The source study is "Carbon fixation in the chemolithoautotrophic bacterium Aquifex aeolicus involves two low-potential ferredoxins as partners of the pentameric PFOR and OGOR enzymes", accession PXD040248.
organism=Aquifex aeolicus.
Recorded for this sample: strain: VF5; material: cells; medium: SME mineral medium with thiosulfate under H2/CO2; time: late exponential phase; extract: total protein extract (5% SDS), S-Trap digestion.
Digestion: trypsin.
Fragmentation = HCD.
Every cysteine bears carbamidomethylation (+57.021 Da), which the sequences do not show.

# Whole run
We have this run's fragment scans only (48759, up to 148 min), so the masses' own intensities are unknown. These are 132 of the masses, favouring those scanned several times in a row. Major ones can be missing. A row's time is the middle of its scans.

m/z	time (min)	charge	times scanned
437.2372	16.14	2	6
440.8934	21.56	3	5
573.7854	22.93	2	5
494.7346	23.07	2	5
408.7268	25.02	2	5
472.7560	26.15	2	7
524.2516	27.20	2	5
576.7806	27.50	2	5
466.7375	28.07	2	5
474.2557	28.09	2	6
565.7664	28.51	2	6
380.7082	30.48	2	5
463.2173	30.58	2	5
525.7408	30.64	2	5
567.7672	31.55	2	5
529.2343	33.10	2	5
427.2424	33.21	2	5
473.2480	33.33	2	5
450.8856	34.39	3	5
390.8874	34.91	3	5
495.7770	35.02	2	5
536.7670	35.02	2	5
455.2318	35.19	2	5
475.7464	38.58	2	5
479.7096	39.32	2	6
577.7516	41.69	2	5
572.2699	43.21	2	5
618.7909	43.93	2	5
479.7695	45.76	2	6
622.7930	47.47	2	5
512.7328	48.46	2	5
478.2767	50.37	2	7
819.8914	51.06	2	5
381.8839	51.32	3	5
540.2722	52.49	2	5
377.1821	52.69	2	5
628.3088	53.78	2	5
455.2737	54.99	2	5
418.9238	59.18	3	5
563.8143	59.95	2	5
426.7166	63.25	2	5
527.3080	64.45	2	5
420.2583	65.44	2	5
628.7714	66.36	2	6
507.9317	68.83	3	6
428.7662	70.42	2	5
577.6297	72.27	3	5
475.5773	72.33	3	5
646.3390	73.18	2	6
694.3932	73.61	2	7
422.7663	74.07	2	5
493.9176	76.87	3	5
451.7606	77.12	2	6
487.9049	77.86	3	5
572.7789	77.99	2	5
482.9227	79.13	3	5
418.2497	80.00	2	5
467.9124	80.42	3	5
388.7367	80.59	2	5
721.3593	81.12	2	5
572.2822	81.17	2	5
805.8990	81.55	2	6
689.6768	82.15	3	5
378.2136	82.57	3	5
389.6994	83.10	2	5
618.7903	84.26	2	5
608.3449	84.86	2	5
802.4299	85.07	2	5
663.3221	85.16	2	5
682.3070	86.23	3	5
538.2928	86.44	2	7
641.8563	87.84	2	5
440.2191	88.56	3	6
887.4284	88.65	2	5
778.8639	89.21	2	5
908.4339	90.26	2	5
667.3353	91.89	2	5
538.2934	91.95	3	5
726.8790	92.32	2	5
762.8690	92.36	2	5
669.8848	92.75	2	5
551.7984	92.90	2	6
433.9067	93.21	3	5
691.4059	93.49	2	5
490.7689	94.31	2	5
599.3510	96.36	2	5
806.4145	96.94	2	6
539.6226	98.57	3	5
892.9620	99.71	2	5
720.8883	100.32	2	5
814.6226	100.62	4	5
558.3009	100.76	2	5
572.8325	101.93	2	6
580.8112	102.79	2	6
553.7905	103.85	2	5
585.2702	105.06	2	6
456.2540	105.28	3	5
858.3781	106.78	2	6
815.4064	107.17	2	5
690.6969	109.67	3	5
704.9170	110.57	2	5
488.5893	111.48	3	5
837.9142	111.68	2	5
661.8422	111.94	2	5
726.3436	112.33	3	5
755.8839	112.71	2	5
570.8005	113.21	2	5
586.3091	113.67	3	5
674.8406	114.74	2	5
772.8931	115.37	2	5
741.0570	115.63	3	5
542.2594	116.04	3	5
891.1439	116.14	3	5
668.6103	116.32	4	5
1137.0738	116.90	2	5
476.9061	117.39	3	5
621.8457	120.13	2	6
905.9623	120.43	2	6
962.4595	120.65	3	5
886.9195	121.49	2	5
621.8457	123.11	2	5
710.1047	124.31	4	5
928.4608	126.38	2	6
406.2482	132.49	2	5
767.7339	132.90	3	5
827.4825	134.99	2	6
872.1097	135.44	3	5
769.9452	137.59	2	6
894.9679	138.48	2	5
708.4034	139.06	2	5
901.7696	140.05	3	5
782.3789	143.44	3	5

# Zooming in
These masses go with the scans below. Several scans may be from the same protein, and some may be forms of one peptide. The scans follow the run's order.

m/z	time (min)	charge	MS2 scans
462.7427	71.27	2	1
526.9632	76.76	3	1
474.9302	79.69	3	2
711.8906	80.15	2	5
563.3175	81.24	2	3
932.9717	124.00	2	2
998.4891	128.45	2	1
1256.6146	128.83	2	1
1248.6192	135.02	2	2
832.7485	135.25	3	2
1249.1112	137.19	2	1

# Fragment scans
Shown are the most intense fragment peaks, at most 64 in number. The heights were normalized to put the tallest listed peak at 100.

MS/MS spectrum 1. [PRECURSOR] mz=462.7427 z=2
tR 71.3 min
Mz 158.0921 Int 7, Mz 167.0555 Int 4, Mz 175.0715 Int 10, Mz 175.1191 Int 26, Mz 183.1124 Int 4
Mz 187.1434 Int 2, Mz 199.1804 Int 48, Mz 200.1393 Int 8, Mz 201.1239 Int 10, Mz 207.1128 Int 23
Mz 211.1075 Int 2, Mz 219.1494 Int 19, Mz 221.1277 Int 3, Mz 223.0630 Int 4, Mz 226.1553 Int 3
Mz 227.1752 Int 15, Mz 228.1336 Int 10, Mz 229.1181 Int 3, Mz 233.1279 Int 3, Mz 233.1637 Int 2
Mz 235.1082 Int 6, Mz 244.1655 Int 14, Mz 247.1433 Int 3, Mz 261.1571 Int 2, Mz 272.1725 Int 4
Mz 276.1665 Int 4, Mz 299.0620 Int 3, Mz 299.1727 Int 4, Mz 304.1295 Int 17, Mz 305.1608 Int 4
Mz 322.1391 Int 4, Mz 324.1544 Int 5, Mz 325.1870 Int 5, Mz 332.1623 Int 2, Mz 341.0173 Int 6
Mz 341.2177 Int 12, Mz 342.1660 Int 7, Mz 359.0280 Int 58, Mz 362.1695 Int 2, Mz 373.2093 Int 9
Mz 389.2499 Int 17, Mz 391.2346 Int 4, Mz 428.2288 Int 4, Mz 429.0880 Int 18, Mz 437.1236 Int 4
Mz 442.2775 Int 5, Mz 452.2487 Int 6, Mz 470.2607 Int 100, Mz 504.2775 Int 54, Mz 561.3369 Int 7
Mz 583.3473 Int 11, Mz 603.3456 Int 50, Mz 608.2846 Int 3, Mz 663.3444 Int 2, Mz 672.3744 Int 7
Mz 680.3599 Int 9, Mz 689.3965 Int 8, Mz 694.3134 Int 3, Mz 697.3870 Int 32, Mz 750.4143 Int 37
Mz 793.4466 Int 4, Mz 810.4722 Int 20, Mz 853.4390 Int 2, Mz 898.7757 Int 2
Leading candidate: SSFVDLTR, 0.99
Peaks accounted for:
- y1-NH3, 158.0921
- b2, 175.0715
- y1, 175.1191
- y2, 276.1665
- b3-H2O, 304.1295
- b3, 322.1391
- internal FVD, 362.1695
- y3, 389.2499
- y4, 504.2775
- y5, 603.3456
- y6, 750.4143

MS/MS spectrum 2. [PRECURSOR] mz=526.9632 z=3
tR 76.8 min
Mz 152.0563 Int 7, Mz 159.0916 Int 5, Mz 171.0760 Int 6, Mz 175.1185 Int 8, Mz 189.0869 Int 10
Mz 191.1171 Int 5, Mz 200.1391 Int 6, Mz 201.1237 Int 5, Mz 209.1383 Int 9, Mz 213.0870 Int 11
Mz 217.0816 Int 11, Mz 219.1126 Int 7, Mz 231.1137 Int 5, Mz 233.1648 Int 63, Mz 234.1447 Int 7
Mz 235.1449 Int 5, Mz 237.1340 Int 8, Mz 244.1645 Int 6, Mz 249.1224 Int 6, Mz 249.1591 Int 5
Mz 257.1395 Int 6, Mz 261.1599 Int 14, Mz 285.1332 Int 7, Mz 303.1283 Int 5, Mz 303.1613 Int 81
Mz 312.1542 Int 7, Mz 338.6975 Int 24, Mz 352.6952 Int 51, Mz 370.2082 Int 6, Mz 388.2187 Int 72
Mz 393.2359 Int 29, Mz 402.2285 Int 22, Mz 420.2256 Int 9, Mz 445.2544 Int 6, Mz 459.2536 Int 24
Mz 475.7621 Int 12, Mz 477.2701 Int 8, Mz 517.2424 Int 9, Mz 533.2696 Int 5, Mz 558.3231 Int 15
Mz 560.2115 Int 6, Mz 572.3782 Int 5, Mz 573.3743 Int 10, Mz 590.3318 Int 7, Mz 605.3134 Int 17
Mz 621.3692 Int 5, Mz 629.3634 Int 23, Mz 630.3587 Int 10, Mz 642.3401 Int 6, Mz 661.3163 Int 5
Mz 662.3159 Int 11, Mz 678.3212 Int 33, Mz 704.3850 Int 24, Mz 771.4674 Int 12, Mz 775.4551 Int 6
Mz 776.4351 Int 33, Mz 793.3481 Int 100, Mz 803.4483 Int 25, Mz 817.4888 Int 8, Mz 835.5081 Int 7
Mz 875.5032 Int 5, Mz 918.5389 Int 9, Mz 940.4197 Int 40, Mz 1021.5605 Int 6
Leading candidate: RVHPDVVFAVAPGSK, 0.99
Peaks accounted for:
- internal FA-CO, 191.1171
- internal PD, 213.0870
- internal FA, 219.1126
- y2, 234.1447
- b4-NH3²⁺, 237.1340
- b5²⁺, 303.1613
- internal PDV, 312.1542
- b6²⁺, 352.6952
- y4-H2O, 370.2082
- y4, 388.2187
- b3, 393.2359
- b7²⁺, 402.2285
- y5, 459.2536
- b8²⁺, 475.7621
- y6, 558.3231
- b5, 605.3134
- y7, 629.3634
- b6, 704.3850
- a7, 775.4551
- y8, 776.4351
- b7, 803.4483
- y9, 875.5032
- b9, 1021.5605
Likely interfering peptide: LFDGSNWSK, 2+, precursor 527.25. Ions: b2 261.1599, y3 420.2256, y6 678.3212, y7 793.3481, y8 940.4197

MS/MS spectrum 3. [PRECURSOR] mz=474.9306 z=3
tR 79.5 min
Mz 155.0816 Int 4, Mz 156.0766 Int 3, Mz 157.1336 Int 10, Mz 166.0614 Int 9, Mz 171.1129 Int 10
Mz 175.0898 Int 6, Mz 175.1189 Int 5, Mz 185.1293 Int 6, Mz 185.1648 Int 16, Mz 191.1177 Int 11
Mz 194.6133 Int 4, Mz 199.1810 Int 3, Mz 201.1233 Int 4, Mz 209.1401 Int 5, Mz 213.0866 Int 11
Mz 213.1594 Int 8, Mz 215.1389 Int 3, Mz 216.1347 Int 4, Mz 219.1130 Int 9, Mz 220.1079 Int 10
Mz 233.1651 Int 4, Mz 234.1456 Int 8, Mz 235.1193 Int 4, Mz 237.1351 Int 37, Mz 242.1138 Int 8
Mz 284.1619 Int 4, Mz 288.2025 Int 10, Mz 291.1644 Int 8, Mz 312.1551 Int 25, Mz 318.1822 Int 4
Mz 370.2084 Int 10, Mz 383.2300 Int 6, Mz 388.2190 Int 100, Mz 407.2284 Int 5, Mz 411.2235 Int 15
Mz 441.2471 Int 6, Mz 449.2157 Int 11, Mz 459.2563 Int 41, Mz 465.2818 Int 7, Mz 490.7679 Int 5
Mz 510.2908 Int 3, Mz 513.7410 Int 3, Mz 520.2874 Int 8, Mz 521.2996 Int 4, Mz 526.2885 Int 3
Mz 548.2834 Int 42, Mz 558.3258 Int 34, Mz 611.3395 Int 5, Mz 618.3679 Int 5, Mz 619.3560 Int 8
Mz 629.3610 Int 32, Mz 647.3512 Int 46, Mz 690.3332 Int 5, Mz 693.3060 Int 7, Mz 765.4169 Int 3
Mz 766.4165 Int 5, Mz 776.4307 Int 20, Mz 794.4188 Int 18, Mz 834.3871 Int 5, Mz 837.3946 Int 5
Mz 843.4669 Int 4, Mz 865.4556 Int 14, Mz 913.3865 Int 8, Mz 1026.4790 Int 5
Against scan 2, the neutral mass is about 156.10 Da lighter. Recurring here: that scan's y2, y4, y5, y6, y7 and y8. Shifted by that mass: that scan's b3 to 237.1351 (b2 here), b5 to 449.2157 (b4 here), b6 to 548.2834 (b5 here), b7 to 647.3512 (b6 here), b9 to 865.4556 (b8 here).
Leading candidate: VHPDVVFAVAPGSK, 0.99
Peaks accounted for:
- internal PG, 155.0816
- internal AV, 171.1129
- internal FA-CO, 191.1177
- y4²⁺, 194.6133
- a2, 209.1401
- internal PD, 213.0866
- y2-H2O, 216.1347
- internal FA, 219.1130
- y2, 234.1456
- internal HP, 235.1193
- b2, 237.1351
- internal PGS, 242.1138
- y3, 291.1644
- internal PDV, 312.1551
- internal VFA, 318.1822
- y4-H2O, 370.2084
- y4, 388.2190
- internal PDVV, 411.2235
- y5-H2O, 441.2471
- b4, 449.2157
- y5, 459.2563
- a5, 520.2874
- b5, 548.2834
- y6, 558.3258
- a6, 619.3560
- y7, 629.3610
- b6, 647.3512
- y8, 776.4307
- b7, 794.4188
- b8, 865.4556

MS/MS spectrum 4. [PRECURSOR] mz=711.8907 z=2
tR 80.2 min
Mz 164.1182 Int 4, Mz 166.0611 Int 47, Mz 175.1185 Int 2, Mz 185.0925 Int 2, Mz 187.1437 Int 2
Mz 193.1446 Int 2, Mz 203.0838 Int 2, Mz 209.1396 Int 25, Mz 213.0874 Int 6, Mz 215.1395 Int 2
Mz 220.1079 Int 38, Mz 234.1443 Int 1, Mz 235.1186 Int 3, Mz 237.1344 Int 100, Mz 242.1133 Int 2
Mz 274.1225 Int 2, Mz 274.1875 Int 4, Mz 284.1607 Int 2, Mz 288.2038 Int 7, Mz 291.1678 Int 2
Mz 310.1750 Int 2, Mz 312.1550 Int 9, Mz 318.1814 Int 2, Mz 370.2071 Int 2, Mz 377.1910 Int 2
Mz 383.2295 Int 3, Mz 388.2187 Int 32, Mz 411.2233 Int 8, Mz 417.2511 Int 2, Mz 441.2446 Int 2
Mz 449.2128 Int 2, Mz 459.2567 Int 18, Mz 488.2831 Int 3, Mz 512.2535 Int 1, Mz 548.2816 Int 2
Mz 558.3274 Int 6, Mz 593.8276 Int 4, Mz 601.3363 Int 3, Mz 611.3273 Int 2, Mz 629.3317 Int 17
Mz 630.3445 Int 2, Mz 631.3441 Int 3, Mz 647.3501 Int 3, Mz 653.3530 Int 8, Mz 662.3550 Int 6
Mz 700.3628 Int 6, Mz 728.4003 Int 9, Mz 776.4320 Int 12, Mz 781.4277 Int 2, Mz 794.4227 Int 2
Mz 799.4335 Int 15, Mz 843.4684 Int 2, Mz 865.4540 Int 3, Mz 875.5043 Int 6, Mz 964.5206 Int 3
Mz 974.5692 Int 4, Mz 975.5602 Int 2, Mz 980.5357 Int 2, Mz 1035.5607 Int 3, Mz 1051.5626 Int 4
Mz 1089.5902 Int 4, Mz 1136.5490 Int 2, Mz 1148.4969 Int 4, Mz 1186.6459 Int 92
The same neutral mass as scan 3, at another charge. The peaks in common include that scan's b7, b8, y2, y3, y4, y5, y6 and y8.
Leading candidate: VHPDVVFAVAPGSK, 0.99
Peaks accounted for:
- internal PD-CO, 185.0925
- a2, 209.1396
- internal PD, 213.0874
- y2, 234.1443
- internal HP, 235.1186
- b2, 237.1344
- internal PGS, 242.1133
- y3, 291.1678
- internal PDV, 312.1550
- internal VFA, 318.1814
- y4-H2O, 370.2071
- y4, 388.2187
- internal PDVV, 411.2233
- internal VVFA, 417.2511
- y5-H2O, 441.2446
- b4, 449.2128
- y5, 459.2567
- b5, 548.2816
- y6, 558.3274
- y12²⁺, 593.8276
- b6-H2O, 629.3317
- b6, 647.3501
- y13-H2O²⁺, 653.3530
- y13²⁺, 662.3550
- y8, 776.4320
- b7, 794.4227
- b8, 865.4540
- y9, 875.5043
- b9, 964.5206
- y10, 974.5692
- b10, 1035.5607
- y11, 1089.5902
- y12, 1186.6459

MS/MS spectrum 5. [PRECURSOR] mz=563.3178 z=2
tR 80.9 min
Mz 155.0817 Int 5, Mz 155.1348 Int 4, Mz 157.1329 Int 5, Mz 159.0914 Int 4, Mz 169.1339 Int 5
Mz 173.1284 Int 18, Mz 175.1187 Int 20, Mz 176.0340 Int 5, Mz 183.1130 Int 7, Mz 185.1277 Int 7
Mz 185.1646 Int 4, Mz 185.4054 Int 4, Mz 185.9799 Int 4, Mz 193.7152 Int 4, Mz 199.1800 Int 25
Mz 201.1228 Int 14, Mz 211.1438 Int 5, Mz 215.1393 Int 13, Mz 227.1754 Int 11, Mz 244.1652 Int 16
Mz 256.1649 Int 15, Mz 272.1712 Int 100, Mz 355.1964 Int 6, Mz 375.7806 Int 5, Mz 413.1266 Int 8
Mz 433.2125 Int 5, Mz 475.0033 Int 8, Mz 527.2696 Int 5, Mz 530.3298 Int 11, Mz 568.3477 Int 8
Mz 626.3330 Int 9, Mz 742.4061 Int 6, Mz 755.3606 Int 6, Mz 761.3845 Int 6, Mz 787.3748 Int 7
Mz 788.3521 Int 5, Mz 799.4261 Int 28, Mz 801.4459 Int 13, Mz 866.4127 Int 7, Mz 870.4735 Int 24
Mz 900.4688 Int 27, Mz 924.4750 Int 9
Leading candidate: AAIAGEIIDPR, 0.99
Peaks accounted for:
- y1, 175.1187
- b3, 256.1649
- y2, 272.1712
- y6, 742.4061
- y7, 799.4261
- y8, 870.4735

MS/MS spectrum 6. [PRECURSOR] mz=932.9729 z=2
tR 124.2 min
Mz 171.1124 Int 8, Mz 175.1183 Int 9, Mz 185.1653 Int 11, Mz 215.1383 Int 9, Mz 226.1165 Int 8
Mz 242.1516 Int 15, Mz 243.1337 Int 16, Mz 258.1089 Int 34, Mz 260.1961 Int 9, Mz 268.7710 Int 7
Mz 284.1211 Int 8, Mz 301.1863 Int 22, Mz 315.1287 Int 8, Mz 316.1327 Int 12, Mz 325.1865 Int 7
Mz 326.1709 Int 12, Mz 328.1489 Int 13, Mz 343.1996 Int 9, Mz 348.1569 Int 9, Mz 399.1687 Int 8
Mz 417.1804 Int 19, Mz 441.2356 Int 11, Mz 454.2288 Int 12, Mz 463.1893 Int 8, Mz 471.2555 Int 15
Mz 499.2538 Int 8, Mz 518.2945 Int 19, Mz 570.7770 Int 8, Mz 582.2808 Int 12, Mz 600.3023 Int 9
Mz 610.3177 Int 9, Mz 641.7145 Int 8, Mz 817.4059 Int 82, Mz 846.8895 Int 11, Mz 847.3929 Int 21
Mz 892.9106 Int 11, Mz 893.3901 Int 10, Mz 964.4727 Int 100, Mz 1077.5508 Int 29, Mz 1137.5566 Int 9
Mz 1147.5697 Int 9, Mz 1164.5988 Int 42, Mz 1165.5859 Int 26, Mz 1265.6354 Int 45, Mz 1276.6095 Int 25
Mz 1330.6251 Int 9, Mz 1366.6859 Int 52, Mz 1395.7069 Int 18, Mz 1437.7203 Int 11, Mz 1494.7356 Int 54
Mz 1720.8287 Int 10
Leading candidate: GAELGATTSIFPSDEITR, 0.90
Peaks accounted for:
- internal LG, 171.1124
- y1, 175.1183
- internal IT, 215.1383
- internal LGA, 242.1516
- internal EL, 243.1337
- b3, 258.1089
- internal LGAT, 343.1996
- a6, 471.2555
- b6, 499.2538
- y4, 518.2945
- b7-H2O, 582.2808
- b7, 600.3023
- y7, 817.4059
- y8, 964.4727
- y9, 1077.5508
- y10-NH3, 1147.5697
- y10, 1164.5988
- y11, 1265.6354
- y12, 1366.6859
- y13, 1437.7203
- y14, 1494.7356

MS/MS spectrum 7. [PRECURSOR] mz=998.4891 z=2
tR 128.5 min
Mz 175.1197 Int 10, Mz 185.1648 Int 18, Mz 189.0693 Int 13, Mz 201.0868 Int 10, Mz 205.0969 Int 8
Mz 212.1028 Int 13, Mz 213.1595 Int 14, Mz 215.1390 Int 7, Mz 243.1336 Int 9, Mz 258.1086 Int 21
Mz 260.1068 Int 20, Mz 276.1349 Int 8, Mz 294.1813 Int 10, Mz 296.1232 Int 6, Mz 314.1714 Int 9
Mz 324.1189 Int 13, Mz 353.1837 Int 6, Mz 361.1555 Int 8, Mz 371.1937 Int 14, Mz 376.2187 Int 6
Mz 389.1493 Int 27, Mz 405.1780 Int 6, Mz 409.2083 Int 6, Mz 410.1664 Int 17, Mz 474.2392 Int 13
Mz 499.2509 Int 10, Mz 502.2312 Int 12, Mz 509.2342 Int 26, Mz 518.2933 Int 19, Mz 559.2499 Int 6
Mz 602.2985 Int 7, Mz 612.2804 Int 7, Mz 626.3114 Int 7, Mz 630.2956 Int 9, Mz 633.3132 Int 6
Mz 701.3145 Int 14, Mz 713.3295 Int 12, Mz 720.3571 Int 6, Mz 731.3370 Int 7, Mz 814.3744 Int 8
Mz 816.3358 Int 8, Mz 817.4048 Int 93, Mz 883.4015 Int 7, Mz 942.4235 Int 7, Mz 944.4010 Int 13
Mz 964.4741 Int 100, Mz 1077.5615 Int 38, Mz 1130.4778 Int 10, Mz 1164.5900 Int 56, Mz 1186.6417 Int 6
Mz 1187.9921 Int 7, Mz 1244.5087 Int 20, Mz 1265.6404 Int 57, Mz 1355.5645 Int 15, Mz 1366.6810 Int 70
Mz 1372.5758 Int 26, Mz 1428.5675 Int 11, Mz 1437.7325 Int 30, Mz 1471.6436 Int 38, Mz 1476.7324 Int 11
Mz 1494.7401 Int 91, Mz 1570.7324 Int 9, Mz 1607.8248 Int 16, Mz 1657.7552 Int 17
Compared with scan 6, the neutral mass is about 131.03 Da heavier. The peaks in common include that scan's y7, y8, y9, y10, y11, y12, y13 and y14. Shifted by that mass: that scan's b3 to 389.1493 (b4 here), b6 to 630.2956 (b7 here), b7 to 731.3370 (b8 here).
Leading candidate: MGAELGATTSIFPSDEITR, 0.99
Peaks accounted for:
- y1, 175.1197
- b2, 189.0693
- internal AE, 201.0868
- internal IT, 215.1390
- internal EL, 243.1336
- internal GAE, 258.1086
- b3, 260.1068
- internal AEL, 314.1714
- a4, 361.1555
- internal GAEL, 371.1937
- b4, 389.1493
- a5, 474.2392
- b5, 502.2312
- y4, 518.2933
- b6, 559.2499
- a7, 602.2985
- b7-H2O, 612.2804
- b7, 630.2956
- y5, 633.3132
- b8-H2O, 713.3295
- y6, 720.3571
- b8, 731.3370
- b9-H2O, 814.3744
- y7, 817.4048
- y8, 964.4741
- y9, 1077.5615
- y10, 1164.5900
- y11, 1265.6404
- y12, 1366.6810
- y13, 1437.7325
- y14-H2O, 1476.7324
- y14, 1494.7401
- y15, 1607.8248

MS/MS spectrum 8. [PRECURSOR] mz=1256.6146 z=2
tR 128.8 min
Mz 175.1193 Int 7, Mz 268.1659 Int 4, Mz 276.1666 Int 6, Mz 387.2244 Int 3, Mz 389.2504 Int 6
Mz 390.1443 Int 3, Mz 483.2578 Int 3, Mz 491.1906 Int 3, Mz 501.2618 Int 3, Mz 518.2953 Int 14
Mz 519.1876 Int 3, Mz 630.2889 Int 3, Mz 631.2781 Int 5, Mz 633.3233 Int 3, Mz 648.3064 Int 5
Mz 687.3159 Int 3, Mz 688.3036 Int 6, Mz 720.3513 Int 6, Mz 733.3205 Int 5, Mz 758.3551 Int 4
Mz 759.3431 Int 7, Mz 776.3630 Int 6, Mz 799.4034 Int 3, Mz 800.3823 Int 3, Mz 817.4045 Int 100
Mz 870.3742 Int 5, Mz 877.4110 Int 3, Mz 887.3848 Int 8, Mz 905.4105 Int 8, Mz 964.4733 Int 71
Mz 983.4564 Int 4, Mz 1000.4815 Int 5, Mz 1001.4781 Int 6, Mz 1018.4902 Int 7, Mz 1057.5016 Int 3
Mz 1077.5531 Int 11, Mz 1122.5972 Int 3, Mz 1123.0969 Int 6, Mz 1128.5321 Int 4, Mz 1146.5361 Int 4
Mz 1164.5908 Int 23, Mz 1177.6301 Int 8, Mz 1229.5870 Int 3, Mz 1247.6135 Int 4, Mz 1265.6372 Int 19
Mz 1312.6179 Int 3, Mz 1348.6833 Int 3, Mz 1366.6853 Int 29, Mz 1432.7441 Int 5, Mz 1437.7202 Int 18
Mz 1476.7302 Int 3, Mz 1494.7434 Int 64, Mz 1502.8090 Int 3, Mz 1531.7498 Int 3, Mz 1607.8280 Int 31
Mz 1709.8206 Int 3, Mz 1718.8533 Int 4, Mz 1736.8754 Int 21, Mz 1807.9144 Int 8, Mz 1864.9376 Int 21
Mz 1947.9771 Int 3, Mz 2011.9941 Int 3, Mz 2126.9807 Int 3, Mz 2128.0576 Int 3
Compared with scan 7, the neutral mass is about 516.25 Da heavier. Recurring here: scan 7's y8, y9, y10, y11, y12, y13, y14 and y15. Shifted by that mass: scan 7's b3 to 776.3630 (b8 here), b4 to 905.4105 (b9 here), b5 to 1018.4902 (b10 here), b7 to 1146.5361 (b12 here).
Leading candidate: ATITNM[+15.9949]GAELGATTSIFPSDEITR, 0.99
Peaks accounted for:
- y1, 175.1193
- b3-H2O, 268.1659
- y2, 276.1666
- b4, 387.2244
- y3, 389.2504
- internal NM[+15.9949]GA, 390.1443
- b5-H2O, 483.2578
- b5, 501.2618
- y4, 518.2953
- b6-H2O, 630.2889
- b6-NH3, 631.2781
- y5, 633.3233
- b6, 648.3064
- b7-H2O, 687.3159
- b7-NH3, 688.3036
- y6, 720.3513
- b8-H2O, 758.3551
- b8-NH3, 759.3431
- b8, 776.3630
- y7-H2O, 799.4034
- y7-NH3, 800.3823
- y7, 817.4045
- a9, 877.4110
- b9-H2O, 887.3848
- b9, 905.4105
- y8, 964.4733
- b10-H2O, 1000.4815
- b10-H2O iso1, 1001.4781
- b10, 1018.4902
- b11-H2O, 1057.5016
- y9, 1077.5531
- b12-H2O, 1128.5321
- b12, 1146.5361
- y10, 1164.5908
- b13-H2O, 1229.5870
- y11, 1265.6372
- y12-H2O, 1348.6833
- y12, 1366.6853
- y13, 1437.7202
- y14-H2O, 1476.7302
- y14, 1494.7434
- b16-NH3, 1531.7498
- y15, 1607.8280
- y16-H2O, 1718.8533
- y16, 1736.8754
- y17, 1807.9144
- y18, 1864.9376
- y19-CH4SO, 1947.9771

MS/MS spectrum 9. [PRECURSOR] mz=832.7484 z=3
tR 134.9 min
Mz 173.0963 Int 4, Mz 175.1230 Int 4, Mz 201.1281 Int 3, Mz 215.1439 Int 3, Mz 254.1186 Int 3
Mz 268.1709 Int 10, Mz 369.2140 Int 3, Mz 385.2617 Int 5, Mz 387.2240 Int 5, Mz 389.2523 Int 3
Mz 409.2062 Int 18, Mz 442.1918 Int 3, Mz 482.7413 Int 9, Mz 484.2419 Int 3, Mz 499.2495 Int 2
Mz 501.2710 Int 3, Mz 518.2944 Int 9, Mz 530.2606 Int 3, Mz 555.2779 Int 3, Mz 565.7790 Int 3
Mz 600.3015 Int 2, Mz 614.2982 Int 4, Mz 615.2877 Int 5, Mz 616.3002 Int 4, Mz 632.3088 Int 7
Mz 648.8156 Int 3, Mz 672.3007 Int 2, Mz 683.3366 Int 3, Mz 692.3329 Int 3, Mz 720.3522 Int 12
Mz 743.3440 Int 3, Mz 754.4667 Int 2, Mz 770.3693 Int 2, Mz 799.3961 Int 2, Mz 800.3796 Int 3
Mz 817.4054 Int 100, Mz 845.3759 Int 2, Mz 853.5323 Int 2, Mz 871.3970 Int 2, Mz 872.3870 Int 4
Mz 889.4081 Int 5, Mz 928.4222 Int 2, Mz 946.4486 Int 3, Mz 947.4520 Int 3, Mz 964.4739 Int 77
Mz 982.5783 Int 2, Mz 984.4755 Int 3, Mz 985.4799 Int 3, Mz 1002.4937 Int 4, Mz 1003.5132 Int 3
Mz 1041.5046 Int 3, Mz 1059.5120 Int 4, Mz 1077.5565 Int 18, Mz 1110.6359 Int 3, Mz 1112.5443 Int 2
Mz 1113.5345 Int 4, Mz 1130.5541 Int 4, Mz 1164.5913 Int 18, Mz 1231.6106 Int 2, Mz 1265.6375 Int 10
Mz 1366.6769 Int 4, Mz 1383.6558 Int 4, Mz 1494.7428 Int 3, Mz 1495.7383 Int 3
Against scan 8, this peptide measures about 15.99 Da lighter. Shared peaks include that scan's y6, y7, y8, y9, y10, y11, y12 and y14. Shifted by that mass: that scan's b6 to 632.3088, b9 to 889.4081, b10 to 1002.4937, b12 to 1130.5541.
Leading candidate: ATITNMGAELGATTSIFPSDEITR, 0.99
Peaks accounted for:
- b4-H2O, 369.2140
- b4, 387.2240
- y3, 389.2523
- y7²⁺, 409.2062
- y8²⁺, 482.7413
- b5-NH3, 484.2419
- b5, 501.2710
- y4, 518.2944
- b6-H2O, 614.2982
- y5-NH3, 616.3002
- b6, 632.3088
- b7-NH3, 672.3007
- y6, 720.3522
- b8-NH3, 743.3440
- y7-H2O, 799.3961
- y7-NH3, 800.3796
- y7, 817.4054
- b9-H2O, 871.3970
- b9-NH3, 872.3870
- b9, 889.4081
- y8-NH3, 947.4520
- y8, 964.4739
- b10-H2O, 984.4755
- b10-H2O iso1, 985.4799
- b10, 1002.4937
- b11-H2O, 1041.5046
- b11, 1059.5120
- y9, 1077.5565
- b12-H2O, 1112.5443
- b12-NH3, 1113.5345
- b12, 1130.5541
- y10, 1164.5913
- b13, 1231.6106
- y11, 1265.6375
- y12, 1366.6769
- y14, 1494.7428
- y14 iso1, 1495.7383

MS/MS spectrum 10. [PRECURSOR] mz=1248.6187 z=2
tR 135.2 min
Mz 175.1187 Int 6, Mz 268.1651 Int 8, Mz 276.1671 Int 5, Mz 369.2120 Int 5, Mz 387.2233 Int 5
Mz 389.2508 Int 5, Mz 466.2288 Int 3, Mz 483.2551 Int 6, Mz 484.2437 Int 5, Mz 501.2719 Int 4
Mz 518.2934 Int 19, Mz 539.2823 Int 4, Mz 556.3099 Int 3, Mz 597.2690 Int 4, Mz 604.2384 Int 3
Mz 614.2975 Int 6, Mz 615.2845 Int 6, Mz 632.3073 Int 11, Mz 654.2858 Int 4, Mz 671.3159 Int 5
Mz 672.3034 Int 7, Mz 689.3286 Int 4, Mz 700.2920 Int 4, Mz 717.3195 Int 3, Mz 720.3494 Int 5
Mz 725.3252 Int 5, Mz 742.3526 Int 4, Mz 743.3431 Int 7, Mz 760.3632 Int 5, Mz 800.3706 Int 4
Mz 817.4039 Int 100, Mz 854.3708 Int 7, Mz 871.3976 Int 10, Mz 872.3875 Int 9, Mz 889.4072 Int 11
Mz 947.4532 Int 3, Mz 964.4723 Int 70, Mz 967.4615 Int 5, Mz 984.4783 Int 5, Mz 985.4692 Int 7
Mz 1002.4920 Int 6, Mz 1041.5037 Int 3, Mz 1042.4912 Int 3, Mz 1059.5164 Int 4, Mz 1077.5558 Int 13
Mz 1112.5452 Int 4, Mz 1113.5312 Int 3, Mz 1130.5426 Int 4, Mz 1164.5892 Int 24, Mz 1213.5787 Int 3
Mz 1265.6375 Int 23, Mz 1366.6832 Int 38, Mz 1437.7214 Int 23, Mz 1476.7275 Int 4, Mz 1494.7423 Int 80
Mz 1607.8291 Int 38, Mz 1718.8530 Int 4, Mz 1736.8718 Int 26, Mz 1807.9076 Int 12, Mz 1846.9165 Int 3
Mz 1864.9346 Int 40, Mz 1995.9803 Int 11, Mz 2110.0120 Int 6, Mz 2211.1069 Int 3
The same neutral mass as scan 9, at another charge and at about the same time. Recurring here: that scan's y6, y7, y8, y9, y10, y11, y12 and y14.
Leading candidate: ATITNMGAELGATTSIFPSDEITR, 0.99
Peaks accounted for:
- y1, 175.1187
- b3-H2O, 268.1651
- y2, 276.1671
- b4-H2O, 369.2120
- b4, 387.2233
- y3, 389.2508
- b5-H2O, 483.2551
- b5-NH3, 484.2437
- b5, 501.2719
- y4, 518.2934
- b6-H2O, 614.2975
- b6-NH3, 615.2845
- b6, 632.3073
- b7-H2O, 671.3159
- b7-NH3, 672.3034
- b7, 689.3286
- y6, 720.3494
- b8-H2O, 742.3526
- b8-NH3, 743.3431
- b8, 760.3632
- y7-NH3, 800.3706
- y7, 817.4039
- b9-H2O, 871.3976
- b9-NH3, 872.3875
- b9, 889.4072
- y8-NH3, 947.4532
- y8, 964.4723
- b10-H2O, 984.4783
- b10-NH3, 985.4692
- b10, 1002.4920
- b11-H2O, 1041.5037
- b11-NH3, 1042.4912
- b11, 1059.5164
- y9, 1077.5558
- b12-H2O, 1112.5452
- b12-NH3, 1113.5312
- b12, 1130.5426
- y10, 1164.5892
- b13-H2O, 1213.5787
- y11, 1265.6375
- y12, 1366.6832
- y13, 1437.7214
- y14-H2O, 1476.7275
- y14, 1494.7423
- y15, 1607.8291
- y16-H2O, 1718.8530
- y16, 1736.8718
- y17, 1807.9076
- y18, 1864.9346
- y19, 1995.9803
- y20, 2110.0120

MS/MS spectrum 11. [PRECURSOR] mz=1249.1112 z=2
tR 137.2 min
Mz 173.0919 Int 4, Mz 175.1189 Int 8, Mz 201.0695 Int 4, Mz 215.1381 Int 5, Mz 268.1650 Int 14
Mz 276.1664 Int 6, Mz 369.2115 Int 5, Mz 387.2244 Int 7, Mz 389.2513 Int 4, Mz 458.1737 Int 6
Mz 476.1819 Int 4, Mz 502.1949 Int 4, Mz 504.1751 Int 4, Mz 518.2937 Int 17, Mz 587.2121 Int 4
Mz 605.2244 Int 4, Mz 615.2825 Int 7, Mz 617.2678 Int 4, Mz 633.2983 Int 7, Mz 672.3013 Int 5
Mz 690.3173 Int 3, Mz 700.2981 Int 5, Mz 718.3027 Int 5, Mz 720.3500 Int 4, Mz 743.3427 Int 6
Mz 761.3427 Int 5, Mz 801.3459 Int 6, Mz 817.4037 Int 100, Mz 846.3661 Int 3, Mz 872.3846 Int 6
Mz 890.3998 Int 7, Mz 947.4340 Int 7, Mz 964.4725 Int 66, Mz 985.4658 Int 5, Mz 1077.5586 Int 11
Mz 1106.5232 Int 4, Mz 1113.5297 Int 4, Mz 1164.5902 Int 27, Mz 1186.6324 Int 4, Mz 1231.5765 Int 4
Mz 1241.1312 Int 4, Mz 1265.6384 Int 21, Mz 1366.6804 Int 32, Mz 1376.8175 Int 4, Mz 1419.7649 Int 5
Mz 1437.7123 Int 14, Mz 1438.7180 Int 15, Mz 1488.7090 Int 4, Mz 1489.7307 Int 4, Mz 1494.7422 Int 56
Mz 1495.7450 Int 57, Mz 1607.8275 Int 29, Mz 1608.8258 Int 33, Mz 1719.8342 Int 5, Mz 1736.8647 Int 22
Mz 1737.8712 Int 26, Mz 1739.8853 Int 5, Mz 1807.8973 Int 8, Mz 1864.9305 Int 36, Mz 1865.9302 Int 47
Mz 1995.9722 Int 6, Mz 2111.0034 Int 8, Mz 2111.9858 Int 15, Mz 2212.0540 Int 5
Compared with scan 9, the neutral mass is about 0.98 Da heavier. Shared peaks include scan 9's y6, y7, y8, y9, y10, y11, y12 and y14. Shifted by that mass: that scan's b6 to 633.2983, b9 to 890.3998.
Leading candidate: ATITN[+0.9840]MGAELGATTSIFPSDEITR, 0.99
Peaks accounted for:
- b2, 173.0919
- y1, 175.1189
- internal TI, 215.1381
- b3-H2O, 268.1650
- y2, 276.1664
- b4-H2O, 369.2115
- b4, 387.2244
- y3, 389.2513
- y4, 518.2937
- b6-H2O, 615.2825
- b6, 633.2983
- b7-H2O, 672.3013
- b7, 690.3173
- y6, 720.3500
- b8-H2O, 743.3427
- b8, 761.3427
- y7, 817.4037
- b9-H2O, 872.3846
- b9, 890.3998
- y8, 964.4725
- b10-H2O, 985.4658
- y9, 1077.5586
- y21²⁺, 1106.5232
- b12-H2O, 1113.5297
- y10, 1164.5902
- y11, 1265.6384
- y12, 1366.6804
- y13, 1437.7123
- y13 iso1, 1438.7180
- y14, 1494.7422
- y14 iso1, 1495.7450
- y15, 1607.8275
- y15 iso1, 1608.8258
- y16-NH3, 1719.8342
- y16, 1736.8647
- y16 iso1, 1737.8712
- y17, 1807.8973
- y19, 1995.9722
- y20, 2111.0034
- y21, 2212.0540

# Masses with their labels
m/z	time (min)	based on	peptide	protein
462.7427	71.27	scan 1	SSFVDLTR	aco
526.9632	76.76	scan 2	RVHPDVVFAVAPGSK	aco
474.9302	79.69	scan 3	VHPDVVFAVAPGSK	aco
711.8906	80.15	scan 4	VHPDVVFAVAPGSK	aco
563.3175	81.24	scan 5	AAIAGEIIDPR	aco
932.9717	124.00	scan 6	GAELGATTSIFPSDEITR	aco
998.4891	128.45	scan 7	MGAELGATTSIFPSDEITR	aco
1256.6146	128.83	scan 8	ATITNM[+15.9949]GAELGATTSIFPSDEITR	aco
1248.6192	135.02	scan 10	ATITNMGAELGATTSIFPSDEITR	aco
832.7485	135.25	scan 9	ATITNMGAELGATTSIFPSDEITR	aco
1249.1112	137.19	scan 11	ATITN[+0.9840]MGAELGATTSIFPSDEITR	aco

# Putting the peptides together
- Scans 1, 2, 3, 4, 5, 6, 7, 8, 9, 10 and 11: 7 peptides of Aconitate hydratase A (aco, O67656). These scans cover residues 209-232, 301-308, 317-331 and 404-414 of its 659 residues.